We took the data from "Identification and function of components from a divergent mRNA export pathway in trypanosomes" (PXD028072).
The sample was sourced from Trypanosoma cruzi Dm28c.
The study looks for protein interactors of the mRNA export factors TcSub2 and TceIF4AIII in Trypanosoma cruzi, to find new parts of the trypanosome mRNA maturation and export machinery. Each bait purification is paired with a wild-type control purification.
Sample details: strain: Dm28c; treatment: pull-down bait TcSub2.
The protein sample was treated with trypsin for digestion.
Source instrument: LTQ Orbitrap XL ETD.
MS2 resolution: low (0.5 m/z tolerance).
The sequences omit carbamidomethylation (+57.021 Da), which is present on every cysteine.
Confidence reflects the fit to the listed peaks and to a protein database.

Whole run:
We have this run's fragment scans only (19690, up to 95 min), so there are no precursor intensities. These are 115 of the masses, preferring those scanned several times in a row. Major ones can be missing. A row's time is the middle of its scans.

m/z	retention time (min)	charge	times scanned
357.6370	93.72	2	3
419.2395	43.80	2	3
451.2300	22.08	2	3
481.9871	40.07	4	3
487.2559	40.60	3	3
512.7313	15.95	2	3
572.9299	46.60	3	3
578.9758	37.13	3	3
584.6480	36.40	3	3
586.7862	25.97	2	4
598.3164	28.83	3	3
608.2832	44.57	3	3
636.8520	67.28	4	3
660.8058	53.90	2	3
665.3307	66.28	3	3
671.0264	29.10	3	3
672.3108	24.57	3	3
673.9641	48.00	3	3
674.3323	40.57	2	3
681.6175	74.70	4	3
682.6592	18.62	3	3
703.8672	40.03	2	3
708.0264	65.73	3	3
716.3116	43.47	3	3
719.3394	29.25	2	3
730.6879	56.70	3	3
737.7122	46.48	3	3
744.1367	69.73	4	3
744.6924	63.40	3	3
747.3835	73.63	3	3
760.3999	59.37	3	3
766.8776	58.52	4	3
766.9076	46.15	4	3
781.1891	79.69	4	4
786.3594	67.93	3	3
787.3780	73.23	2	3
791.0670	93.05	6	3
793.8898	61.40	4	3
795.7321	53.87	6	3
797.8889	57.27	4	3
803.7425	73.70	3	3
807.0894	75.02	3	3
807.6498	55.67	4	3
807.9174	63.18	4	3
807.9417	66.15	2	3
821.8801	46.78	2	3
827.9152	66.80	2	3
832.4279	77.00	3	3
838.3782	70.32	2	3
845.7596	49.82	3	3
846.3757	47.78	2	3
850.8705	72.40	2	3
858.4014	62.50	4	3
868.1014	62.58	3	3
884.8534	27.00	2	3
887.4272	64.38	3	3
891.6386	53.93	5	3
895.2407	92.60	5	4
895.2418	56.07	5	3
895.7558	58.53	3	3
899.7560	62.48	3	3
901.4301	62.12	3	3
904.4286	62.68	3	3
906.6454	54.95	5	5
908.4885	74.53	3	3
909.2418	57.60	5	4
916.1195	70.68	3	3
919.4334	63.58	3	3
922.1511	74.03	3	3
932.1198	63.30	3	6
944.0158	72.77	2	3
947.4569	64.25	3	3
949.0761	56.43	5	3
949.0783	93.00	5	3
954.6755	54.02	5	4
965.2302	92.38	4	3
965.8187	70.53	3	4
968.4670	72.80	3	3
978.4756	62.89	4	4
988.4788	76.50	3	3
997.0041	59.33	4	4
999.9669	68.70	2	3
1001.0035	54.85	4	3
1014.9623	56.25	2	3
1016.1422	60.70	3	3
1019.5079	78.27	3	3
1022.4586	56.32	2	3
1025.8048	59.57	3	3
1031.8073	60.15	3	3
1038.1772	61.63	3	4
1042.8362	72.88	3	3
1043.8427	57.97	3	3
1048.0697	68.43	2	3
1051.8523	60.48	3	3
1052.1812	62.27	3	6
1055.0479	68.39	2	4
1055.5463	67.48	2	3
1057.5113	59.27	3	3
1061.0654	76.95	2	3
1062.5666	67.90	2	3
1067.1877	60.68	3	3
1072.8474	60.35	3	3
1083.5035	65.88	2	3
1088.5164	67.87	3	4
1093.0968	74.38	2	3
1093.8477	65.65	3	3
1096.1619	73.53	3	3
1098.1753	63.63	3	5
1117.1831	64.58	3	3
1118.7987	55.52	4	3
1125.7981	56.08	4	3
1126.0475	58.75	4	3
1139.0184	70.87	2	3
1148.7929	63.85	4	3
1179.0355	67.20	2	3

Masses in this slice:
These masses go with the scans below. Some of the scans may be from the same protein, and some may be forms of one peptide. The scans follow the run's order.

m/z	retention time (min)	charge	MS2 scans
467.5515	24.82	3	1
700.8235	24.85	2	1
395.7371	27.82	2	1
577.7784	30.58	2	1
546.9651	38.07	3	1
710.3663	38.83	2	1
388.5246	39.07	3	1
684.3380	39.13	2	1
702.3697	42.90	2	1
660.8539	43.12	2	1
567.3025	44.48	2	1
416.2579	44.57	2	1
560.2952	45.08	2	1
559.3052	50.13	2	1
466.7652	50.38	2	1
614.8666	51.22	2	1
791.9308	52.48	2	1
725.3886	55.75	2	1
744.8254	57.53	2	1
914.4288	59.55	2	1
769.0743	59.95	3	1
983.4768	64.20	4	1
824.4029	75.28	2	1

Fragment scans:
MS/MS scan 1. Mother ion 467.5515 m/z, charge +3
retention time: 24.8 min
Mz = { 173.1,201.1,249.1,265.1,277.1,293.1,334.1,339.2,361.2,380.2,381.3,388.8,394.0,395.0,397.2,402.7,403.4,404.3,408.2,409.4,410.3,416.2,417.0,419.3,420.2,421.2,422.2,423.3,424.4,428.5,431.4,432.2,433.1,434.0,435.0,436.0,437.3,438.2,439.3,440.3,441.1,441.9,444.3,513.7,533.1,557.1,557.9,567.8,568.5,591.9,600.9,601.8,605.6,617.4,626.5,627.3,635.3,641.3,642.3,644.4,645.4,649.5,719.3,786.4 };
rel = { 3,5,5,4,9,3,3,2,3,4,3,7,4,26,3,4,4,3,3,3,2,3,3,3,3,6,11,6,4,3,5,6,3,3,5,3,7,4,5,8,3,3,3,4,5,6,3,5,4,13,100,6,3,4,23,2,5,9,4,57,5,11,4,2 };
Interpretation: ISSSGHIGEGDADR
Chance of being right: 99%
Fragment assignments: 173.1 = a2 | 201.1 = b2 | 395.0 = y12-H2O³⁺ | 432.2 = b5 | 533.1 = y5 | 591.9 = y12-H2O²⁺ | 600.9 = y12²⁺ | 644.4 = y13²⁺ | 719.3 = y7

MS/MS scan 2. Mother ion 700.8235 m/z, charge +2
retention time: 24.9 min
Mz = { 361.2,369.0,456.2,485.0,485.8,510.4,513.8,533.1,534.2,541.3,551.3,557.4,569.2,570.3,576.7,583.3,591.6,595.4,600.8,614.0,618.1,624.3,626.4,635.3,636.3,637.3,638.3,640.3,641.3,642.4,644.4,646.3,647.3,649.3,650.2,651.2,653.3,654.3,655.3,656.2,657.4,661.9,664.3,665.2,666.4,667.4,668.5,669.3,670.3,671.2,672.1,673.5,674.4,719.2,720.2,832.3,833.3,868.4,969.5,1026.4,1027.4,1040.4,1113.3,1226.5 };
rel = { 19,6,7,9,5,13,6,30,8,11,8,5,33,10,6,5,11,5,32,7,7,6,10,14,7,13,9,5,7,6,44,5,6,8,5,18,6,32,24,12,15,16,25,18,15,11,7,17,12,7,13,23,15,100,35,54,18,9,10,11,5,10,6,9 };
Same neutral mass as scan 1, in a different charge state and at about the same time. Recurring here: scan 1's y5, y7, y12²⁺ and y13²⁺.
Interpretation: ISSSGHIGEGDADR
Chance of being right: 99%
Fragment assignments: 361.2 = y3 | 513.8 = y10²⁺ | 533.1 = y5 | 534.2 = y5 M+1 | 541.3 = a6 | 551.3 = b6-H2O | 557.4 = y11²⁺ | 569.2 = b6 | 570.3 = b6 M+1 | 600.8 = y12²⁺ | 644.4 = y13²⁺ | 654.3 = a7 | 664.3 = b7-H2O | 719.2 = y7 | 720.2 = y7 M+1 | 832.3 = y8 | 833.3 = y8 M+1 | 868.4 = b9 | 969.5 = y9 | 1026.4 = y10 | 1027.4 = y10 M+1 | 1040.4 = b11 | 1113.3 = y11 | 1226.5 = b13

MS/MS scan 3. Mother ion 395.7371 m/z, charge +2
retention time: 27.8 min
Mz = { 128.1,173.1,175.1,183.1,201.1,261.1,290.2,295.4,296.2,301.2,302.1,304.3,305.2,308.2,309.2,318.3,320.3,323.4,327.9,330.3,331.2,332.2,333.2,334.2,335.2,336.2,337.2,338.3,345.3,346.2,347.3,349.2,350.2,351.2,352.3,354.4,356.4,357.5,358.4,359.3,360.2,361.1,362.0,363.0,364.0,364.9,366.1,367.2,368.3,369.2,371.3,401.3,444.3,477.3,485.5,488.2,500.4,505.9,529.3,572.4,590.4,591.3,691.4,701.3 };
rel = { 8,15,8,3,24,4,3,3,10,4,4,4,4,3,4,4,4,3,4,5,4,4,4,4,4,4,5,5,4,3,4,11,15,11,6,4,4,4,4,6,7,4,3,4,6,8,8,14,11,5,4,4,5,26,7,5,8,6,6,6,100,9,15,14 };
Interpretation: VTLTAASK
Chance of being right: 60%
Fragment assignments: 173.1 = a2 | 183.1 = b2-H2O | 201.1 = b2 | 296.2 = b3-H2O | 305.2 = y3 | 477.3 = y5 | 572.4 = y6-H2O | 590.4 = y6 | 591.3 = y6 M+1 | 691.4 = y7

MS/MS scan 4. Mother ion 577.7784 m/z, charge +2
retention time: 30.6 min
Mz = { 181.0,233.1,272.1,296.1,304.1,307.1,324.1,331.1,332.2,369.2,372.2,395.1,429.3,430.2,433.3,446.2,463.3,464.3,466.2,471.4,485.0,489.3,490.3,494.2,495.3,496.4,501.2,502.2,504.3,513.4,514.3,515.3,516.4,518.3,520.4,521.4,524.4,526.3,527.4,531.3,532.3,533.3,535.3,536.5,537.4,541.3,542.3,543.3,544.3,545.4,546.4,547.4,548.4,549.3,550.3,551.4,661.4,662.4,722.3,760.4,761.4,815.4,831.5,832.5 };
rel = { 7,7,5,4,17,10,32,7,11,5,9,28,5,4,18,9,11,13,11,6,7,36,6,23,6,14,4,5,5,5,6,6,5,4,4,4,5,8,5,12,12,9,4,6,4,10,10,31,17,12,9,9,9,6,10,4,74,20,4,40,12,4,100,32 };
Interpretation: YCAVVESAQK
Chance of being right: 98%
Fragment assignments: 296.1 = a2 | 324.1 = b2 | 395.1 = b3 | 433.3 = y4 | 466.2 = a4 | 494.2 = b4 | 495.3 = b4 M+1 | 496.4 = y9²⁺ | 661.4 = y6 | 662.4 = y6 M+1 | 722.3 = b6 | 760.4 = y7 | 761.4 = y7 M+1 | 831.5 = y8 | 832.5 = y8 M+1

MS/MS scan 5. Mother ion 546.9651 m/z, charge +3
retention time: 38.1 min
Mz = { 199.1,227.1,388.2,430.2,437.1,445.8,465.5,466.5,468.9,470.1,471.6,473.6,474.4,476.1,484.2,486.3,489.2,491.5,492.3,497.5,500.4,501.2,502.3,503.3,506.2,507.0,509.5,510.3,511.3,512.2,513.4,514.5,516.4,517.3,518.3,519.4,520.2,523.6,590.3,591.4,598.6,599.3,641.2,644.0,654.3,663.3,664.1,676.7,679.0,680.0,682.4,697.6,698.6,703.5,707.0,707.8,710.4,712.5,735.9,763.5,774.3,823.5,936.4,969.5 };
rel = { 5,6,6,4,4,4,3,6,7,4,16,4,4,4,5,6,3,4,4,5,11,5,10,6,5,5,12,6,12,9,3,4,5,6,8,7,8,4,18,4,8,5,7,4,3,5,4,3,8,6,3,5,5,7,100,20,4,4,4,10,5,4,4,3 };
Interpretation: LLSEVKEHISDVNR
Chance of being right: 99%
Fragment assignments: 199.1 = a2 | 227.1 = b2 | 388.2 = y3 | 468.9 = b8²⁺ | 471.6 = y12³⁺ | 509.5 = y13³⁺ | 590.3 = y5 | 591.4 = y5 M+1 | 598.6 = y10²⁺ | 663.3 = y11²⁺ | 703.5 = y6 | 707.0 = y12²⁺ | 763.5 = y13²⁺ | 936.4 = b8 | 969.5 = y8

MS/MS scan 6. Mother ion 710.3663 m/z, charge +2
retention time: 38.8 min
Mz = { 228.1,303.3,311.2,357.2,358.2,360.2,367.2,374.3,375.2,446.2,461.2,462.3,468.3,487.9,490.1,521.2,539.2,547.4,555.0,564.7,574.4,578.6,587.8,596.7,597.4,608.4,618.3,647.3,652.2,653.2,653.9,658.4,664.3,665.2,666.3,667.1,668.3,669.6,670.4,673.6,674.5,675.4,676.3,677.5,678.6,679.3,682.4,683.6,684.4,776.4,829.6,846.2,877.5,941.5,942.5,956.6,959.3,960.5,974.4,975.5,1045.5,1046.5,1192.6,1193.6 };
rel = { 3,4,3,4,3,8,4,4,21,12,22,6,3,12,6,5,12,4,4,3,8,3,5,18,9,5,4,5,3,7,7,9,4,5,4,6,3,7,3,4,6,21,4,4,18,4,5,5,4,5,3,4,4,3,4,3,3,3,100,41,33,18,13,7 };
Interpretation: NLM(+15.99)APTTTISAQR
Chance of being right: 99%
Fragment assignments: 228.1 = b2 | 303.3 = y2 | 374.3 = y3 | 375.2 = b3 | 446.2 = b4 | 461.2 = y4 | 462.3 = y4 M+1 | 487.9 = y9²⁺ | 574.4 = y5 | 596.7 = y11²⁺ | 658.4 = y6-NH3 | 675.4 = y6 | 676.3 = y6 M+1 | 776.4 = y7 | 877.5 = y8 | 941.5 = b9-H2O | 942.5 = b9-NH3 | 974.4 = y9 | 975.5 = y9 M+1 | 1045.5 = y10 | 1046.5 = b10 | 1192.6 = y11 | 1193.6 = y11 M+1

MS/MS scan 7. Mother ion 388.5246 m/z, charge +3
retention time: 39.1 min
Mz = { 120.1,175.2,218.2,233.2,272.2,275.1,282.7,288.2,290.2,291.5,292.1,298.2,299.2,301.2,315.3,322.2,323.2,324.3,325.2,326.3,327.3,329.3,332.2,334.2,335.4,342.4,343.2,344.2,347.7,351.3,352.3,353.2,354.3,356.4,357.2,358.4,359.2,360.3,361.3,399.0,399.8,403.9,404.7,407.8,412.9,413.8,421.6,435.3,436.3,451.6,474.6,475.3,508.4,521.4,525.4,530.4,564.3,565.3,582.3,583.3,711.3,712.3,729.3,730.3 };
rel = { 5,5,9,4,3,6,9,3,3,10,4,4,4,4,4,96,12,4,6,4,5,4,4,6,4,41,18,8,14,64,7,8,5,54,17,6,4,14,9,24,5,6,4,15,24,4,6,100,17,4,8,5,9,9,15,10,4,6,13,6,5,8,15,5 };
Interpretation: NTHNDFIFR
Chance of being right: 99%
Fragment assignments: 120.1 = imm. F | 175.2 = y1 | 218.2 = y3²⁺ | 282.7 = b5-H2O²⁺ or y4-H2O²⁺ | 291.5 = b5²⁺ or y4²⁺ | 322.2 = y2 | 325.2 = a3 | 353.2 = b3 | 356.4 = b6-H2O²⁺ | 412.9 = b7-H2O²⁺ | 435.3 = y3 | 436.3 = y3 M+1 | 525.4 = y8²⁺ | 582.3 = y4 or b5 | 711.3 = b6-H2O | 729.3 = b6 | 730.3 = b6 M+1

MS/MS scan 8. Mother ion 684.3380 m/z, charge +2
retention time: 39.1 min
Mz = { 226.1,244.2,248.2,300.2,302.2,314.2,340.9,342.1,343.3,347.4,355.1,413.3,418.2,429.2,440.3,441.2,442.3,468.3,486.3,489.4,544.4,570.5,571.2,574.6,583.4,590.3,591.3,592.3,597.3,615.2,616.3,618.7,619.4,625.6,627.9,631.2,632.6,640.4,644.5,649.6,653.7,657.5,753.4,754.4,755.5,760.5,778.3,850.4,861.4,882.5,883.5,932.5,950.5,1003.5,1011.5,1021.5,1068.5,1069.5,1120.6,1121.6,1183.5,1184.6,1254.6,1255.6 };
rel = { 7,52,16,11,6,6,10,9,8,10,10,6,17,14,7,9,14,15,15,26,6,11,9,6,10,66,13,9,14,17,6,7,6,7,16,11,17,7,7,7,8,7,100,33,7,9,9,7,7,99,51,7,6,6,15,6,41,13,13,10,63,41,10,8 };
Interpretation: LADGEEYTAAVTK
Chance of being right: 99%
Fragment assignments: 248.2 = y2 | 300.2 = b3 | 347.4 = y3 | 418.2 = y4 | 468.3 = b5-H2O | 486.3 = b5 | 489.4 = y5 | 583.4 = y11-H2O²⁺ | 590.3 = y6 | 591.3 = y6 M+1 | 597.3 = b6-H2O | 615.2 = b6 | 616.3 = b6 M+1 | 627.9 = y12²⁺ | 753.4 = y7 | 754.4 = y7 M+1 | 778.3 = b7 | 861.4 = b8-H2O | 882.5 = y8 | 883.5 = y8 M+1 | 932.5 = b9-H2O | 950.5 = b9 | 1003.5 = b10-H2O | 1011.5 = y9 | 1021.5 = b10 | 1068.5 = y10 | 1069.5 = y10 M+1 | 1120.6 = b11 | 1121.6 = b11 M+1 | 1183.5 = y11 | 1184.6 = y11 M+1 | 1254.6 = y12 | 1255.6 = y12 M+1

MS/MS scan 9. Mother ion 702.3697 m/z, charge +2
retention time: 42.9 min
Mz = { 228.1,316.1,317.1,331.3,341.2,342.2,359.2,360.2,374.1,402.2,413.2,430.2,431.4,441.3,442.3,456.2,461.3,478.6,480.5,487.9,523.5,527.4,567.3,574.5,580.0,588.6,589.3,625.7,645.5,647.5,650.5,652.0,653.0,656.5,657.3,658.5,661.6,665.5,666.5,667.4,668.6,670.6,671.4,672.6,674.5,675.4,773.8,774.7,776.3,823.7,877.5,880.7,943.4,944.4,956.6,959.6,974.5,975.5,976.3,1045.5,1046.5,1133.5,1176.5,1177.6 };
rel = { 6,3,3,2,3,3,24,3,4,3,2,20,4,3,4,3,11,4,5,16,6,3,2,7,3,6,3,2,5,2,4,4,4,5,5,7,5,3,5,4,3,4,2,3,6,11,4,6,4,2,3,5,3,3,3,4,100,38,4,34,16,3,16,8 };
Relative to scan 6, this peptide measures about 15.99 Da lighter. Recurring here: scan 6's y4, y5, y6, y7, y8, y9, y9²⁺ and y10. Moved by the same mass: that scan's b3 to 359.2, b4 to 430.2, y11 to 1176.5.
Interpretation: NLMAPTTTISAQR
Chance of being right: 99%
Fragment assignments: 228.1 = b2 | 331.3 = a3 | 341.2 = b3-H2O | 342.2 = b3-NH3 | 359.2 = b3 | 360.2 = b3 M+1 | 402.2 = a4 | 413.2 = b4-NH3 | 430.2 = b4 | 431.4 = b4 M+1 | 461.3 = y4 | 487.9 = y9²⁺ | 527.4 = b5 | 574.5 = y5 | 657.3 = y6-H2O | 675.4 = y6 | 776.3 = y7 | 877.5 = y8 | 943.4 = b9 | 956.6 = y9-H2O | 974.5 = y9 | 975.5 = y9 M+1 | 1045.5 = y10 | 1046.5 = y10 M+1 | 1176.5 = y11 | 1177.6 = y11 M+1

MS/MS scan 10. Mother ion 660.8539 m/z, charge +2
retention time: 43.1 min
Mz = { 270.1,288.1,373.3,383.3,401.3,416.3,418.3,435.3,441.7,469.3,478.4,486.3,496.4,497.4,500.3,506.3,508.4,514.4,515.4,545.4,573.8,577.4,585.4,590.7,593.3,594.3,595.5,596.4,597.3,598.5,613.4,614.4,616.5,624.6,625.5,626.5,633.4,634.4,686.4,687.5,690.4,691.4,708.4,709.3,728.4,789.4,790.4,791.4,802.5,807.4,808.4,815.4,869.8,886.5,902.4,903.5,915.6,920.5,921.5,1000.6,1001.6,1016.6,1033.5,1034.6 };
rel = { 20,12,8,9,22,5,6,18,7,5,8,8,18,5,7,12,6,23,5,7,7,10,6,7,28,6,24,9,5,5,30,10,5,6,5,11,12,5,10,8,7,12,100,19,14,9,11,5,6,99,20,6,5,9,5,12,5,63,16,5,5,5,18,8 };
Interpretation: SSIILVDSANSSK
Chance of being right: 99%
Fragment assignments: 270.1 = b3-H2O | 288.1 = b3 | 373.3 = a4 | 383.3 = b4-H2O | 401.3 = b4 | 418.3 = y4-NH3 | 435.3 = y4 | 486.3 = a5 | 496.4 = b5-H2O | 497.4 = b5-H2O M+1 | 506.3 = y5 | 514.4 = b5 | 515.4 = b5 M+1 | 573.8 = y11²⁺ | 585.4 = a6 | 593.3 = y6 | 594.3 = y6 M+1 | 595.5 = b6-H2O | 596.4 = b6-H2O M+1 | 613.4 = b6 | 614.4 = b6 M+1 | 690.4 = y7-H2O | 691.4 = y7-NH3 | 708.4 = y7 | 709.3 = y7 M+1 | 728.4 = b7 | 789.4 = y8-H2O | 790.4 = y8-NH3 | 791.4 = y8-NH3 M+1 | 807.4 = y8 | 808.4 = y8 M+1 | 815.4 = b8 | 886.5 = b9 | 902.4 = y9-H2O | 903.5 = y9-NH3 | 920.5 = y9 | 921.5 = y9 M+1 | 1000.6 = b10 | 1016.6 = y10-NH3 | 1033.5 = y10 | 1034.6 = y10 M+1

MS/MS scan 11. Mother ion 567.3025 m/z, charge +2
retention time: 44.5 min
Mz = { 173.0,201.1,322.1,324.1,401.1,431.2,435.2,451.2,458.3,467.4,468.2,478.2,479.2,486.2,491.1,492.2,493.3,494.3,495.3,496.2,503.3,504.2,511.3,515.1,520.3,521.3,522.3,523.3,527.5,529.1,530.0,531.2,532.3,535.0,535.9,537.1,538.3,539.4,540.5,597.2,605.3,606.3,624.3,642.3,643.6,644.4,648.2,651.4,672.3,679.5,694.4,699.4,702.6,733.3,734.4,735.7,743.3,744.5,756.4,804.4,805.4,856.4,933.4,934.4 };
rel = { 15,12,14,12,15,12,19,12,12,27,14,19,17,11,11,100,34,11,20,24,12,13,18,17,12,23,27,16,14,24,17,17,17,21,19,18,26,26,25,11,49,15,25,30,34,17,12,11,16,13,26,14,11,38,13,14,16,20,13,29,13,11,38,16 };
Interpretation: SIEAQLGIM(+15.99)R
Chance of being right: 99%
Fragment assignments: 173.0 = a2 | 201.1 = b2 | 322.1 = y2 | 401.1 = b4 | 435.2 = y3 | 467.4 = y8²⁺ | 492.2 = y4 | 493.3 = y4 M+1 | 511.3 = b5-H2O | 605.3 = y5 | 606.3 = y5 M+1 | 624.3 = b6-H2O | 642.3 = b6 | 733.3 = y6 | 734.4 = y6 M+1 | 804.4 = y7 | 805.4 = y7 M+1 | 933.4 = y8 | 934.4 = y8 M+1

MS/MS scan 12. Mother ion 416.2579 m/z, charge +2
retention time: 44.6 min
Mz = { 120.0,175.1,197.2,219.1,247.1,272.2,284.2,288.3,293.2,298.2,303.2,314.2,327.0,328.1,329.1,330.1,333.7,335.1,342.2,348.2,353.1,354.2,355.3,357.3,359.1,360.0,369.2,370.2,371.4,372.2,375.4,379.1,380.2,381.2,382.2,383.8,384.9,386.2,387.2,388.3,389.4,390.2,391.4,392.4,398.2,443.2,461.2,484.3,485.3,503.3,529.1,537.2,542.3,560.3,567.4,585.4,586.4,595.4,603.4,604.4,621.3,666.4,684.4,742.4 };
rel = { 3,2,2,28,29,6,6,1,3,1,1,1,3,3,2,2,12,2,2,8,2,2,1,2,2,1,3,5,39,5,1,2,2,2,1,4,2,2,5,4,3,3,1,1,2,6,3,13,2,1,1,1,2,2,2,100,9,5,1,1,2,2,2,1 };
Interpretation: FVTIVPR
Chance of being right: 99%
Fragment assignments: 219.1 = a2 | 247.1 = b2 | 272.2 = y2 | 293.2 = y5²⁺ | 333.7 = y6-H2O²⁺ | 348.2 = b3 | 371.4 = y3 | 372.2 = y3 M+1 | 443.2 = b4-H2O | 461.2 = b4 | 484.3 = y4 | 485.3 = y4 M+1 | 585.4 = y5 | 586.4 = y5 M+1

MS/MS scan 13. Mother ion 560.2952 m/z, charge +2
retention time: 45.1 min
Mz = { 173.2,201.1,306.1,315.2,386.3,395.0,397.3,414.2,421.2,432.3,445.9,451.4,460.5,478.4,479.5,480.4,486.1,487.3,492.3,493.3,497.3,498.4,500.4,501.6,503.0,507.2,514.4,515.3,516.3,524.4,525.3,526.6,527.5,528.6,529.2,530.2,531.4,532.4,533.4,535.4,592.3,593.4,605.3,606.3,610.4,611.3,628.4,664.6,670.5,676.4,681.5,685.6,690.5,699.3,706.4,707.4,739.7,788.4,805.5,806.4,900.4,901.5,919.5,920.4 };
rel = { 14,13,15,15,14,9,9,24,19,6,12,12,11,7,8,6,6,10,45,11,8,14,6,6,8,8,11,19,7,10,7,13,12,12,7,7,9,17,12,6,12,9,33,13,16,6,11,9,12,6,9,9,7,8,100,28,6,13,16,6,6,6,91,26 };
Interpretation: TVNVTLADMR
Chance of being right: 99%
Fragment assignments: 173.2 = a2 | 201.1 = b2 | 306.1 = y2 | 315.2 = b3 | 386.3 = a4 | 414.2 = b4 | 421.2 = y3 | 460.5 = y8²⁺ | 487.3 = a5 | 492.3 = y4 | 493.3 = y4 M+1 | 497.3 = b5-H2O | 515.3 = b5 | 516.3 = b5 M+1 | 605.3 = y5 | 606.3 = y5 M+1 | 610.4 = b6-H2O | 628.4 = b6 | 699.3 = b7 | 706.4 = y6 | 707.4 = y6 M+1 | 788.4 = y7-NH3 | 805.5 = y7 | 806.4 = y7 M+1 | 919.5 = y8 | 920.4 = y8 M+1

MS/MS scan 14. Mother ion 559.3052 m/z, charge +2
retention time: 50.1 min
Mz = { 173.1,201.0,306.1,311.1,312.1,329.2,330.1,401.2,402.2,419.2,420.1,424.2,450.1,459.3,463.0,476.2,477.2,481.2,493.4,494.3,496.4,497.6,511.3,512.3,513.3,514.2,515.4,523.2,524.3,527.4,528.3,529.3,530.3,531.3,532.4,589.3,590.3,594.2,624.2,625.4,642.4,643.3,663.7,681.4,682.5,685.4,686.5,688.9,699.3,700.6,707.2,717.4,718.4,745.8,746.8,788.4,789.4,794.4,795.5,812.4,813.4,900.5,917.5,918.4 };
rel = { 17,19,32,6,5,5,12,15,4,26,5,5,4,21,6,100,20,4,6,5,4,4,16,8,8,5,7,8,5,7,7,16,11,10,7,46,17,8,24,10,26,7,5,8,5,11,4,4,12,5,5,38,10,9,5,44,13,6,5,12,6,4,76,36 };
Relative to scan 11, this peptide measures about 15.99 Da lighter. Shared peaks include scan 11's b2, b4 and b6. Moved by the same mass: that scan's y2 to 306.1, y3 to 419.2, y4 to 476.2, y5 to 589.3, y6 to 717.4.
Interpretation: SIEAQLGIMR
Chance of being right: 99%
Fragment assignments: 173.1 = a2 | 201.0 = b2 | 306.1 = y2 | 330.1 = b3 | 401.2 = b4 | 419.2 = y3 | 420.1 = y3 M+1 | 459.3 = y8²⁺ or y4-NH3 | 476.2 = y4 | 477.2 = y4 M+1 | 529.3 = b5 | 589.3 = y5 | 590.3 = y5 M+1 | 624.2 = b6-H2O | 625.4 = b6-H2O M+1 | 642.4 = b6 | 643.3 = b6 M+1 | 699.3 = b7 | 717.4 = y6 | 718.4 = y6 M+1 | 788.4 = y7 | 789.4 = y7 M+1 | 794.4 = b8-H2O | 812.4 = b8 | 813.4 = b8 M+1 | 900.5 = y8-NH3 | 917.5 = y8 | 918.4 = y8 M+1

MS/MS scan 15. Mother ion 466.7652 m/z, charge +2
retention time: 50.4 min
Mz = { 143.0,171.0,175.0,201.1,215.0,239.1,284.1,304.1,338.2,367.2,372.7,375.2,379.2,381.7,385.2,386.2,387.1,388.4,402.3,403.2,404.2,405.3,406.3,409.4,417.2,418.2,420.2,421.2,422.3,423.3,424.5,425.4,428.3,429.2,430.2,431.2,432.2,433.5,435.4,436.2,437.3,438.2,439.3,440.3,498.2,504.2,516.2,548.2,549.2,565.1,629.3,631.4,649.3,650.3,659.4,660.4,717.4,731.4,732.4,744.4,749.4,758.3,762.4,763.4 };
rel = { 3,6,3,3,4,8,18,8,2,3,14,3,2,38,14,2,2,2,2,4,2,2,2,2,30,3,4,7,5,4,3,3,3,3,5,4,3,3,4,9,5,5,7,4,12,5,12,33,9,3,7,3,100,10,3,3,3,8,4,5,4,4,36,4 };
Interpretation: GLITMIER
Chance of being right: 99%
Fragment assignments: 143.0 = a2 | 171.0 = b2 | 175.0 = y1 | 284.1 = b3 | 304.1 = y2 | 367.2 = b4-H2O | 372.7 = y6-H2O²⁺ | 381.7 = y6²⁺ | 385.2 = b4 | 386.2 = b4 M+1 | 417.2 = y3 | 418.2 = y3 M+1 | 498.2 = b5-H2O | 516.2 = b5 | 548.2 = y4 | 549.2 = y4 M+1 | 629.3 = b6 | 631.4 = y5-H2O | 649.3 = y5 | 650.3 = y5 M+1 | 744.4 = y6-H2O | 758.3 = b7 | 762.4 = y6 | 763.4 = y6 M+1

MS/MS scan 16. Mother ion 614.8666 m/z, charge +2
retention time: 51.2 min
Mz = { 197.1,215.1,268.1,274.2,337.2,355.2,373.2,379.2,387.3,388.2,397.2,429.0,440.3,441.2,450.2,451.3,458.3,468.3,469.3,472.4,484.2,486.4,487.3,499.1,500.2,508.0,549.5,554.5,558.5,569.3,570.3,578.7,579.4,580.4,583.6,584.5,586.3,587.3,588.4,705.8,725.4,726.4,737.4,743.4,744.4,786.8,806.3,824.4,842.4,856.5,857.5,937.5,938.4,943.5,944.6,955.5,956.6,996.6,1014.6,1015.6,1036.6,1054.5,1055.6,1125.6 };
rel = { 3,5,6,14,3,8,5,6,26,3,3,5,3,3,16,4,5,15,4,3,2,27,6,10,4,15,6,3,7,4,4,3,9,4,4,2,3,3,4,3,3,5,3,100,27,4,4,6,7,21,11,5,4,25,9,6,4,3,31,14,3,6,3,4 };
Interpretation: LTASIEQVIVR
Chance of being right: 99%
Fragment assignments: 197.1 = b2-H2O | 215.1 = b2 | 268.1 = b3-H2O | 274.2 = y2 | 355.2 = b4-H2O | 373.2 = b4 | 387.3 = y3 | 388.2 = y3 M+1 | 458.3 = a5 | 468.3 = b5-H2O or y4-H2O | 472.4 = y8²⁺ | 486.4 = y4 | 487.3 = y4 M+1 | 499.1 = y9-H2O²⁺ | 508.0 = y9²⁺ | 743.4 = y6 | 744.4 = y6 M+1 | 824.4 = b8-H2O | 842.4 = b8 | 856.5 = y7 | 857.5 = y7 M+1 | 937.5 = b9-H2O | 943.5 = y8 | 944.6 = y8 M+1 | 955.5 = b9 | 956.6 = b9 M+1 | 996.6 = y9-H2O | 1014.6 = y9 | 1015.6 = y9 M+1 | 1036.6 = b10-H2O | 1054.5 = b10 | 1055.6 = b10 M+1

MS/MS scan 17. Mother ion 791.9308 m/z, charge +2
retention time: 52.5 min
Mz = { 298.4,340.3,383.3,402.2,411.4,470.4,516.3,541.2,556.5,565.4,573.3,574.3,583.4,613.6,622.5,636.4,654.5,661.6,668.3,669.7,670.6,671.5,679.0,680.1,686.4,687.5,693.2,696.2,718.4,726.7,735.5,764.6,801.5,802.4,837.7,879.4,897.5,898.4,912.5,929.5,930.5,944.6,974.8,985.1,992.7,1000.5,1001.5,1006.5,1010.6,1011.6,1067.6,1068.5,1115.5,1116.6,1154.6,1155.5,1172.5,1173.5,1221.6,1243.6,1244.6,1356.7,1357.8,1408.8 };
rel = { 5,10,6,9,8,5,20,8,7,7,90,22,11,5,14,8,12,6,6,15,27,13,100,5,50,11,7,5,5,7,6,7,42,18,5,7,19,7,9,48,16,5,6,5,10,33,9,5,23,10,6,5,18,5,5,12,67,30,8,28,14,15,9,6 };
Interpretation: IILAGDAQDLGNNLR
Chance of being right: 99%
Fragment assignments: 340.3 = b3 | 383.3 = a4 | 402.2 = y3 | 411.4 = b4 | 516.3 = y4 | 565.4 = b6-H2O | 573.3 = y5 | 574.3 = y5 M+1 | 583.4 = b6 | 622.5 = y12²⁺ | 636.4 = b7-H2O | 654.5 = b7 | 668.3 = y6-H2O | 679.0 = y13²⁺ | 686.4 = y6 | 687.5 = y6 M+1 | 735.5 = y14²⁺ | 764.6 = b8-H2O | 801.5 = y7 | 802.4 = y7 M+1 | 879.4 = b9-H2O | 897.5 = b9 | 898.4 = b9 M+1 | 912.5 = y8-NH3 | 929.5 = y8 | 930.5 = y8 M+1 | 1000.5 = y9 | 1001.5 = y9 M+1 | 1010.6 = b10 | 1011.6 = b10 M+1 | 1067.6 = b11 | 1115.5 = y10 | 1116.6 = y10 M+1 | 1154.6 = y11-H2O | 1155.5 = y11-NH3 | 1172.5 = y11 | 1173.5 = y11 M+1 | 1243.6 = y12 | 1244.6 = y12 M+1 | 1356.7 = y13 | 1357.8 = y13 M+1 | 1408.8 = b14

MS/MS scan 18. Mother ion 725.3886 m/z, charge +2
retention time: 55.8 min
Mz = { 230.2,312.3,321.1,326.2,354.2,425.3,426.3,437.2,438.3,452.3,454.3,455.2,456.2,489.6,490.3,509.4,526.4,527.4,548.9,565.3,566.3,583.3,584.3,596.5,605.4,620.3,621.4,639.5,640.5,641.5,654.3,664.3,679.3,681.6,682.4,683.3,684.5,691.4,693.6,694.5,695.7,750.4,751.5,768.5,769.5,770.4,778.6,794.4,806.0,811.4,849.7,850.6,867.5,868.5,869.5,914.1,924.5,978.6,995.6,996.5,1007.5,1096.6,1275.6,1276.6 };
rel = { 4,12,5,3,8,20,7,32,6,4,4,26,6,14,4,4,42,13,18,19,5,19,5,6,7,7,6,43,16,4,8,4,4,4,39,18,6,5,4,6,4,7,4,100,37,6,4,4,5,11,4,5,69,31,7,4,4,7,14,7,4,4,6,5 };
Interpretation: (-17.03)-QELTQVELTLHR
Chance of being right: 99%
Fragment assignments: 312.3 = y2 | 326.2 = a3 | 354.2 = b3 | 425.3 = y3 | 426.3 = y3 M+1 | 437.2 = b4-H2O | 455.2 = b4 | 456.2 = b4 M+1 | 489.6 = y8-H2O²⁺ | 509.4 = y4-NH3 | 526.4 = y4 | 527.4 = y4 M+1 | 548.9 = y9²⁺ | 565.3 = b5-H2O | 583.3 = b5 | 584.3 = b5 M+1 | 605.4 = y10²⁺ | 639.5 = y5 | 640.5 = y5 M+1 | 664.3 = b6-H2O | 682.4 = b6 | 683.3 = b6 M+1 | 750.4 = y6-H2O | 768.5 = y6 | 769.5 = y6 M+1 | 794.4 = b7-NH3 | 811.4 = b7 | 850.6 = y7-NH3 | 867.5 = y7 | 868.5 = y7 M+1 | 924.5 = b8 | 978.6 = y8-NH3 | 995.6 = y8 | 996.5 = y8 M+1 | 1007.5 = b9-H2O | 1096.6 = y9 | 1275.6 = b11 | 1276.6 = b11 M+1

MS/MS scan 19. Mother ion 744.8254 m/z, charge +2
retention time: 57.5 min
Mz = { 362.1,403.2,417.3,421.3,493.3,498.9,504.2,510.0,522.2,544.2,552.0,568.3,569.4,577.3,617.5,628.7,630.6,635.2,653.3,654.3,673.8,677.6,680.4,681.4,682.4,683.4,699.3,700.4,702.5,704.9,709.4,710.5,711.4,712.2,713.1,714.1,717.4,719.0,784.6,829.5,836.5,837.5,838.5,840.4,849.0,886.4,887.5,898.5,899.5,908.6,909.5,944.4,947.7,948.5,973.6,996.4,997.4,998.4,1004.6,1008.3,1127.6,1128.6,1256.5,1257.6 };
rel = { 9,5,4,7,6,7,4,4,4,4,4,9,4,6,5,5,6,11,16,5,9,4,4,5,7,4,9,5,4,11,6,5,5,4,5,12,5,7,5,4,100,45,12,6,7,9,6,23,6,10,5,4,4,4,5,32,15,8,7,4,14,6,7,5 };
Interpretation: TMEMCPGNFFVR
Chance of being right: 99%
Fragment assignments: 362.1 = b3 | 403.2 = y3-H2O | 421.3 = y3 | 493.3 = b4 | 568.3 = y4 | 569.4 = y4 M+1 | 635.2 = b5-H2O | 653.3 = b5 | 654.3 = b5 M+1 | 682.4 = y5 | 683.4 = y5 M+1 | 836.5 = y7 | 837.5 = y7 M+1 | 996.4 = y8 | 997.4 = y8 M+1 | 1127.6 = y9 | 1128.6 = y9 M+1 | 1256.5 = y10 | 1257.6 = y10 M+1

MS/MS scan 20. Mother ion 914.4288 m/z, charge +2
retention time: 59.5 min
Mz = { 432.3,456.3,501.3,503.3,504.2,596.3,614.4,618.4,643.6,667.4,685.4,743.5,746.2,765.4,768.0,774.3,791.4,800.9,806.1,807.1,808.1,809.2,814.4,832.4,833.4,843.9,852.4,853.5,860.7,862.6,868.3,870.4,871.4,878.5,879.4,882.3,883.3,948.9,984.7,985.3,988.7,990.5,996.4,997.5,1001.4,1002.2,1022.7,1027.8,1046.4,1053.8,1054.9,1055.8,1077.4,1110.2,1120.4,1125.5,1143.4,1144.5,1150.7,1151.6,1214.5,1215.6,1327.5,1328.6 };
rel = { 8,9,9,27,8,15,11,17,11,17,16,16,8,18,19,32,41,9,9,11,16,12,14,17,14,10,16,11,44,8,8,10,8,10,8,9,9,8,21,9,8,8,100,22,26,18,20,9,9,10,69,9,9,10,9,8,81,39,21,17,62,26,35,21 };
Interpretation: ASGGDILAFSGSFDAGAER
Chance of being right: 99%
Fragment assignments: 432.3 = y4 | 501.3 = b6 | 503.3 = y5 | 504.2 = y5 M+1 | 596.3 = b7-H2O | 614.4 = b7 | 618.4 = y6 | 667.4 = b8-H2O | 685.4 = b8 | 765.4 = y7 | 814.4 = b9-H2O | 832.4 = b9 | 852.4 = y8 | 853.5 = y8 M+1 | 996.4 = y10 | 997.5 = y10 M+1 | 1125.5 = y11-H2O | 1143.4 = y11 | 1144.5 = y11 M+1 | 1214.5 = y12 | 1215.6 = y12 M+1 | 1327.5 = y13 | 1328.6 = y13 M+1

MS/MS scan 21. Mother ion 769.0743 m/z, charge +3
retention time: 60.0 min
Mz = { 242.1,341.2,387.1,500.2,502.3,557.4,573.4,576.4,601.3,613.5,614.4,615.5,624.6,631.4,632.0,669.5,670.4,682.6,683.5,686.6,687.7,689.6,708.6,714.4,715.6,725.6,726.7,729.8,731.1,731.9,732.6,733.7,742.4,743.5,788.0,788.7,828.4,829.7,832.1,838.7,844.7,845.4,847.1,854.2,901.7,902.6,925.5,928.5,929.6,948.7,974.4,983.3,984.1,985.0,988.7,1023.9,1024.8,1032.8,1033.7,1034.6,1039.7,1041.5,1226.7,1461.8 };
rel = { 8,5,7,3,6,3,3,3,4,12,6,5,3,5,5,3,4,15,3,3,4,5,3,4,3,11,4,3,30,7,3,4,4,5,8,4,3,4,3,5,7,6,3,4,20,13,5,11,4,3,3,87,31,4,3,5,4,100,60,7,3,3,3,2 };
Interpretation: LQVYNLNPHANIWEPLVER
Chance of being right: 99%
Fragment assignments: 242.1 = b2 | 341.2 = b3 | 613.5 = y5 | 614.4 = y5 M+1 | 682.6 = y11²⁺ | 689.6 = b12²⁺ | 714.4 = b6-NH3 | 725.6 = y18-H2O³⁺ or y6-NH3 | 731.1 = y12²⁺ | 742.4 = y6 | 788.0 = y13²⁺ | 844.7 = y14²⁺ | 845.4 = b7 | 847.1 = b14²⁺ | 901.7 = y15²⁺ | 925.5 = b8-NH3 | 928.5 = y7 | 929.6 = y7 M+1 | 983.3 = y16²⁺ | 1032.8 = y17²⁺ | 1041.5 = y8 | 1226.7 = y10

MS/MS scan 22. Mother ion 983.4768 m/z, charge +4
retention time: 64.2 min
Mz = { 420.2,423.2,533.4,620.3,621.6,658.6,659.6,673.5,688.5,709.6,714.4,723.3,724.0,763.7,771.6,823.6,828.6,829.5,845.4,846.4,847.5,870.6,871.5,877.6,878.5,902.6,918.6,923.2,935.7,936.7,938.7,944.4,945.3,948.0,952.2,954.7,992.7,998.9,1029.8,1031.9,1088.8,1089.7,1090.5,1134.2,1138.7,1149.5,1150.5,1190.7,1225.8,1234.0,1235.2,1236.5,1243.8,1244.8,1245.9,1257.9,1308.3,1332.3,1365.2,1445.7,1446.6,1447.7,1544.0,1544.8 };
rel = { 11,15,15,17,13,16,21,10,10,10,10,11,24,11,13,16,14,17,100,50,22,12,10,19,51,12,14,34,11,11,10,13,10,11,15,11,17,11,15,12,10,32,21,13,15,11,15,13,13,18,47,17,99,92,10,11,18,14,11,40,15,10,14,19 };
Interpretation: HAPQVALENEDLQPLVDLPVAGDCLSCGSPGASLGESK
Chance of being right: 90%
Fragment assignments: 420.2 = y4 | 423.2 = y9²⁺ | 533.4 = y5 or b5 | 620.3 = y6 | 659.6 = b12²⁺ | 723.3 = b13²⁺ | 828.6 = b15²⁺ or b8-H2O | 829.5 = b8-NH3 | 845.4 = y9 | 935.7 = b17²⁺ | 1138.7 = y23²⁺ | 1149.5 = y12 | 1236.5 = y13 | 1243.8 = y25²⁺ | 1445.7 = b13 | 1446.6 = b13 M+1 | 1544.0 = b29²⁺

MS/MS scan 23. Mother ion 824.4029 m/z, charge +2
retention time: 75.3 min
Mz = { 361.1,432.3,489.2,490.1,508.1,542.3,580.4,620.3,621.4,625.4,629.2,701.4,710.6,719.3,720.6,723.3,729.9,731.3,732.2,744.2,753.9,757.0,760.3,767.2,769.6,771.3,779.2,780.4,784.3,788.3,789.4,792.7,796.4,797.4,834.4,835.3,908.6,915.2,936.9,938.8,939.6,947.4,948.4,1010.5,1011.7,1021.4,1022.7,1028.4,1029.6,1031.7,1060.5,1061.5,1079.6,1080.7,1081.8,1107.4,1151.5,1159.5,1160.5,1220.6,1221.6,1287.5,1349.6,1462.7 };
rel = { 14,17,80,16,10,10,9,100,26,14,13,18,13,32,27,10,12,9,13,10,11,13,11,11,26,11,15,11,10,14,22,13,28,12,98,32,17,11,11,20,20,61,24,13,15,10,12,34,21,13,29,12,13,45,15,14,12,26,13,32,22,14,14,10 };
Interpretation: GQLECLLDVMGAWR
Chance of being right: 99%
Fragment assignments: 361.1 = y2 | 432.3 = y3 | 489.2 = y4 | 490.1 = y4 M+1 | 620.3 = y5 | 621.4 = y5 M+1 | 701.4 = b6 | 719.3 = y6 | 834.4 = y7 | 835.3 = y7 M+1 | 947.4 = y8 | 948.4 = y8 M+1 | 1010.5 = b9-H2O | 1028.4 = b9 | 1029.6 = b9 M+1 | 1060.5 = y9 | 1061.5 = y9 M+1 | 1159.5 = b10 | 1160.5 = b10 M+1 | 1220.6 = y10 | 1221.6 = y10 M+1 | 1287.5 = b12 | 1349.6 = y11 | 1462.7 = y12

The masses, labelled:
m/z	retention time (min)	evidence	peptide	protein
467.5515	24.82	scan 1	ISSSGHIGEGDADR	N-terminal region of Chorein, a TM vesicle-mediated sorter family protein (A0A2V2XI44)
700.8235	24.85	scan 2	ISSSGHIGEGDADR	N-terminal region of Chorein, a TM vesicle-mediated sorter family protein (A0A2V2XI44)
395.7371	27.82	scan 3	VTLTAASK (uncertain)	N-terminal region of Chorein, a TM vesicle-mediated sorter family protein (A0A2V2XI44), if the peptide is right
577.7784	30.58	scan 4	YCAVVESAQK	N-terminal region of Chorein, a TM vesicle-mediated sorter family protein (A0A2V2XI44)
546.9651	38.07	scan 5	LLSEVKEHISDVNR	N-terminal region of Chorein, a TM vesicle-mediated sorter family protein (A0A2V2XI44)
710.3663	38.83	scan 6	NLM(+15.99)APTTTISAQR	N-terminal region of Chorein, a TM vesicle-mediated sorter family protein (A0A2V2XI44)
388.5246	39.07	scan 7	NTHNDFIFR	N-terminal region of Chorein, a TM vesicle-mediated sorter family protein (A0A2V2XI44)
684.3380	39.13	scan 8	LADGEEYTAAVTK	N-terminal region of Chorein, a TM vesicle-mediated sorter family protein (A0A2V2XI44)
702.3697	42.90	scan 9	NLMAPTTTISAQR	N-terminal region of Chorein, a TM vesicle-mediated sorter family protein (A0A2V2XI44)
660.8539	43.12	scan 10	SSIILVDSANSSK	N-terminal region of Chorein, a TM vesicle-mediated sorter family protein (A0A2V2XI44)
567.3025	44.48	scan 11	SIEAQLGIM(+15.99)R	N-terminal region of Chorein, a TM vesicle-mediated sorter family protein (A0A2V2XI44)
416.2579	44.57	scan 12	FVTIVPR	N-terminal region of Chorein, a TM vesicle-mediated sorter family protein (A0A2V2XI44)
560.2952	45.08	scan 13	TVNVTLADMR	N-terminal region of Chorein, a TM vesicle-mediated sorter family protein (A0A2V2XI44)
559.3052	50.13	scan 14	SIEAQLGIMR	N-terminal region of Chorein, a TM vesicle-mediated sorter family protein (A0A2V2XI44)
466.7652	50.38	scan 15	GLITMIER	N-terminal region of Chorein, a TM vesicle-mediated sorter family protein (A0A2V2XI44)
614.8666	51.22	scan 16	LTASIEQVIVR	N-terminal region of Chorein, a TM vesicle-mediated sorter family protein (A0A2V2XI44)
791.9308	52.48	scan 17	IILAGDAQDLGNNLR	N-terminal region of Chorein, a TM vesicle-mediated sorter family protein (A0A2V2XI44)
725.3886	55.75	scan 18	(-17.03)-QELTQVELTLHR	N-terminal region of Chorein, a TM vesicle-mediated sorter family protein (A0A2V2XI44)
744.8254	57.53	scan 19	TMEMCPGNFFVR	N-terminal region of Chorein, a TM vesicle-mediated sorter family protein (A0A2V2XI44)
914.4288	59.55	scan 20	ASGGDILAFSGSFDAGAER	N-terminal region of Chorein, a TM vesicle-mediated sorter family protein (A0A2V2XI44)
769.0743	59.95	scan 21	LQVYNLNPHANIWEPLVER	N-terminal region of Chorein, a TM vesicle-mediated sorter family protein (A0A2V2XI44)
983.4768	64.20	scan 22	HAPQVALENEDLQPLVDLPVAGDCLSCGSPGASLGESK	N-terminal region of Chorein, a TM vesicle-mediated sorter family protein (A0A2V2XI44)
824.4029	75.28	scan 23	GQLECLLDVMGAWR	N-terminal region of Chorein, a TM vesicle-mediated sorter family protein (A0A2V2XI44)

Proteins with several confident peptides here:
- Scans 1, 2, 4, 5, 6, 7, 8, 9, 10, 11, 12, 13, 14, 15, 16, 17, 18, 19, 20, 21, 22 and 23: 19 peptides of N-terminal region of Chorein, a TM vesicle-mediated sorter family protein (C3747_6g529, A0A2V2XI44). These scans cover residues 1934-1952, 2025-2049, 2120-2132, 2251-2260, 2373-2383, 2433-2446, 2477-2490, 2509-2545, 2637-2650, 3179-3216, 3281-3299, 3543-3555, 3581-3589, 3637-3646, 3797-3804 and 3832-3838 of its 4888 residues. Scan 3 may belong here too.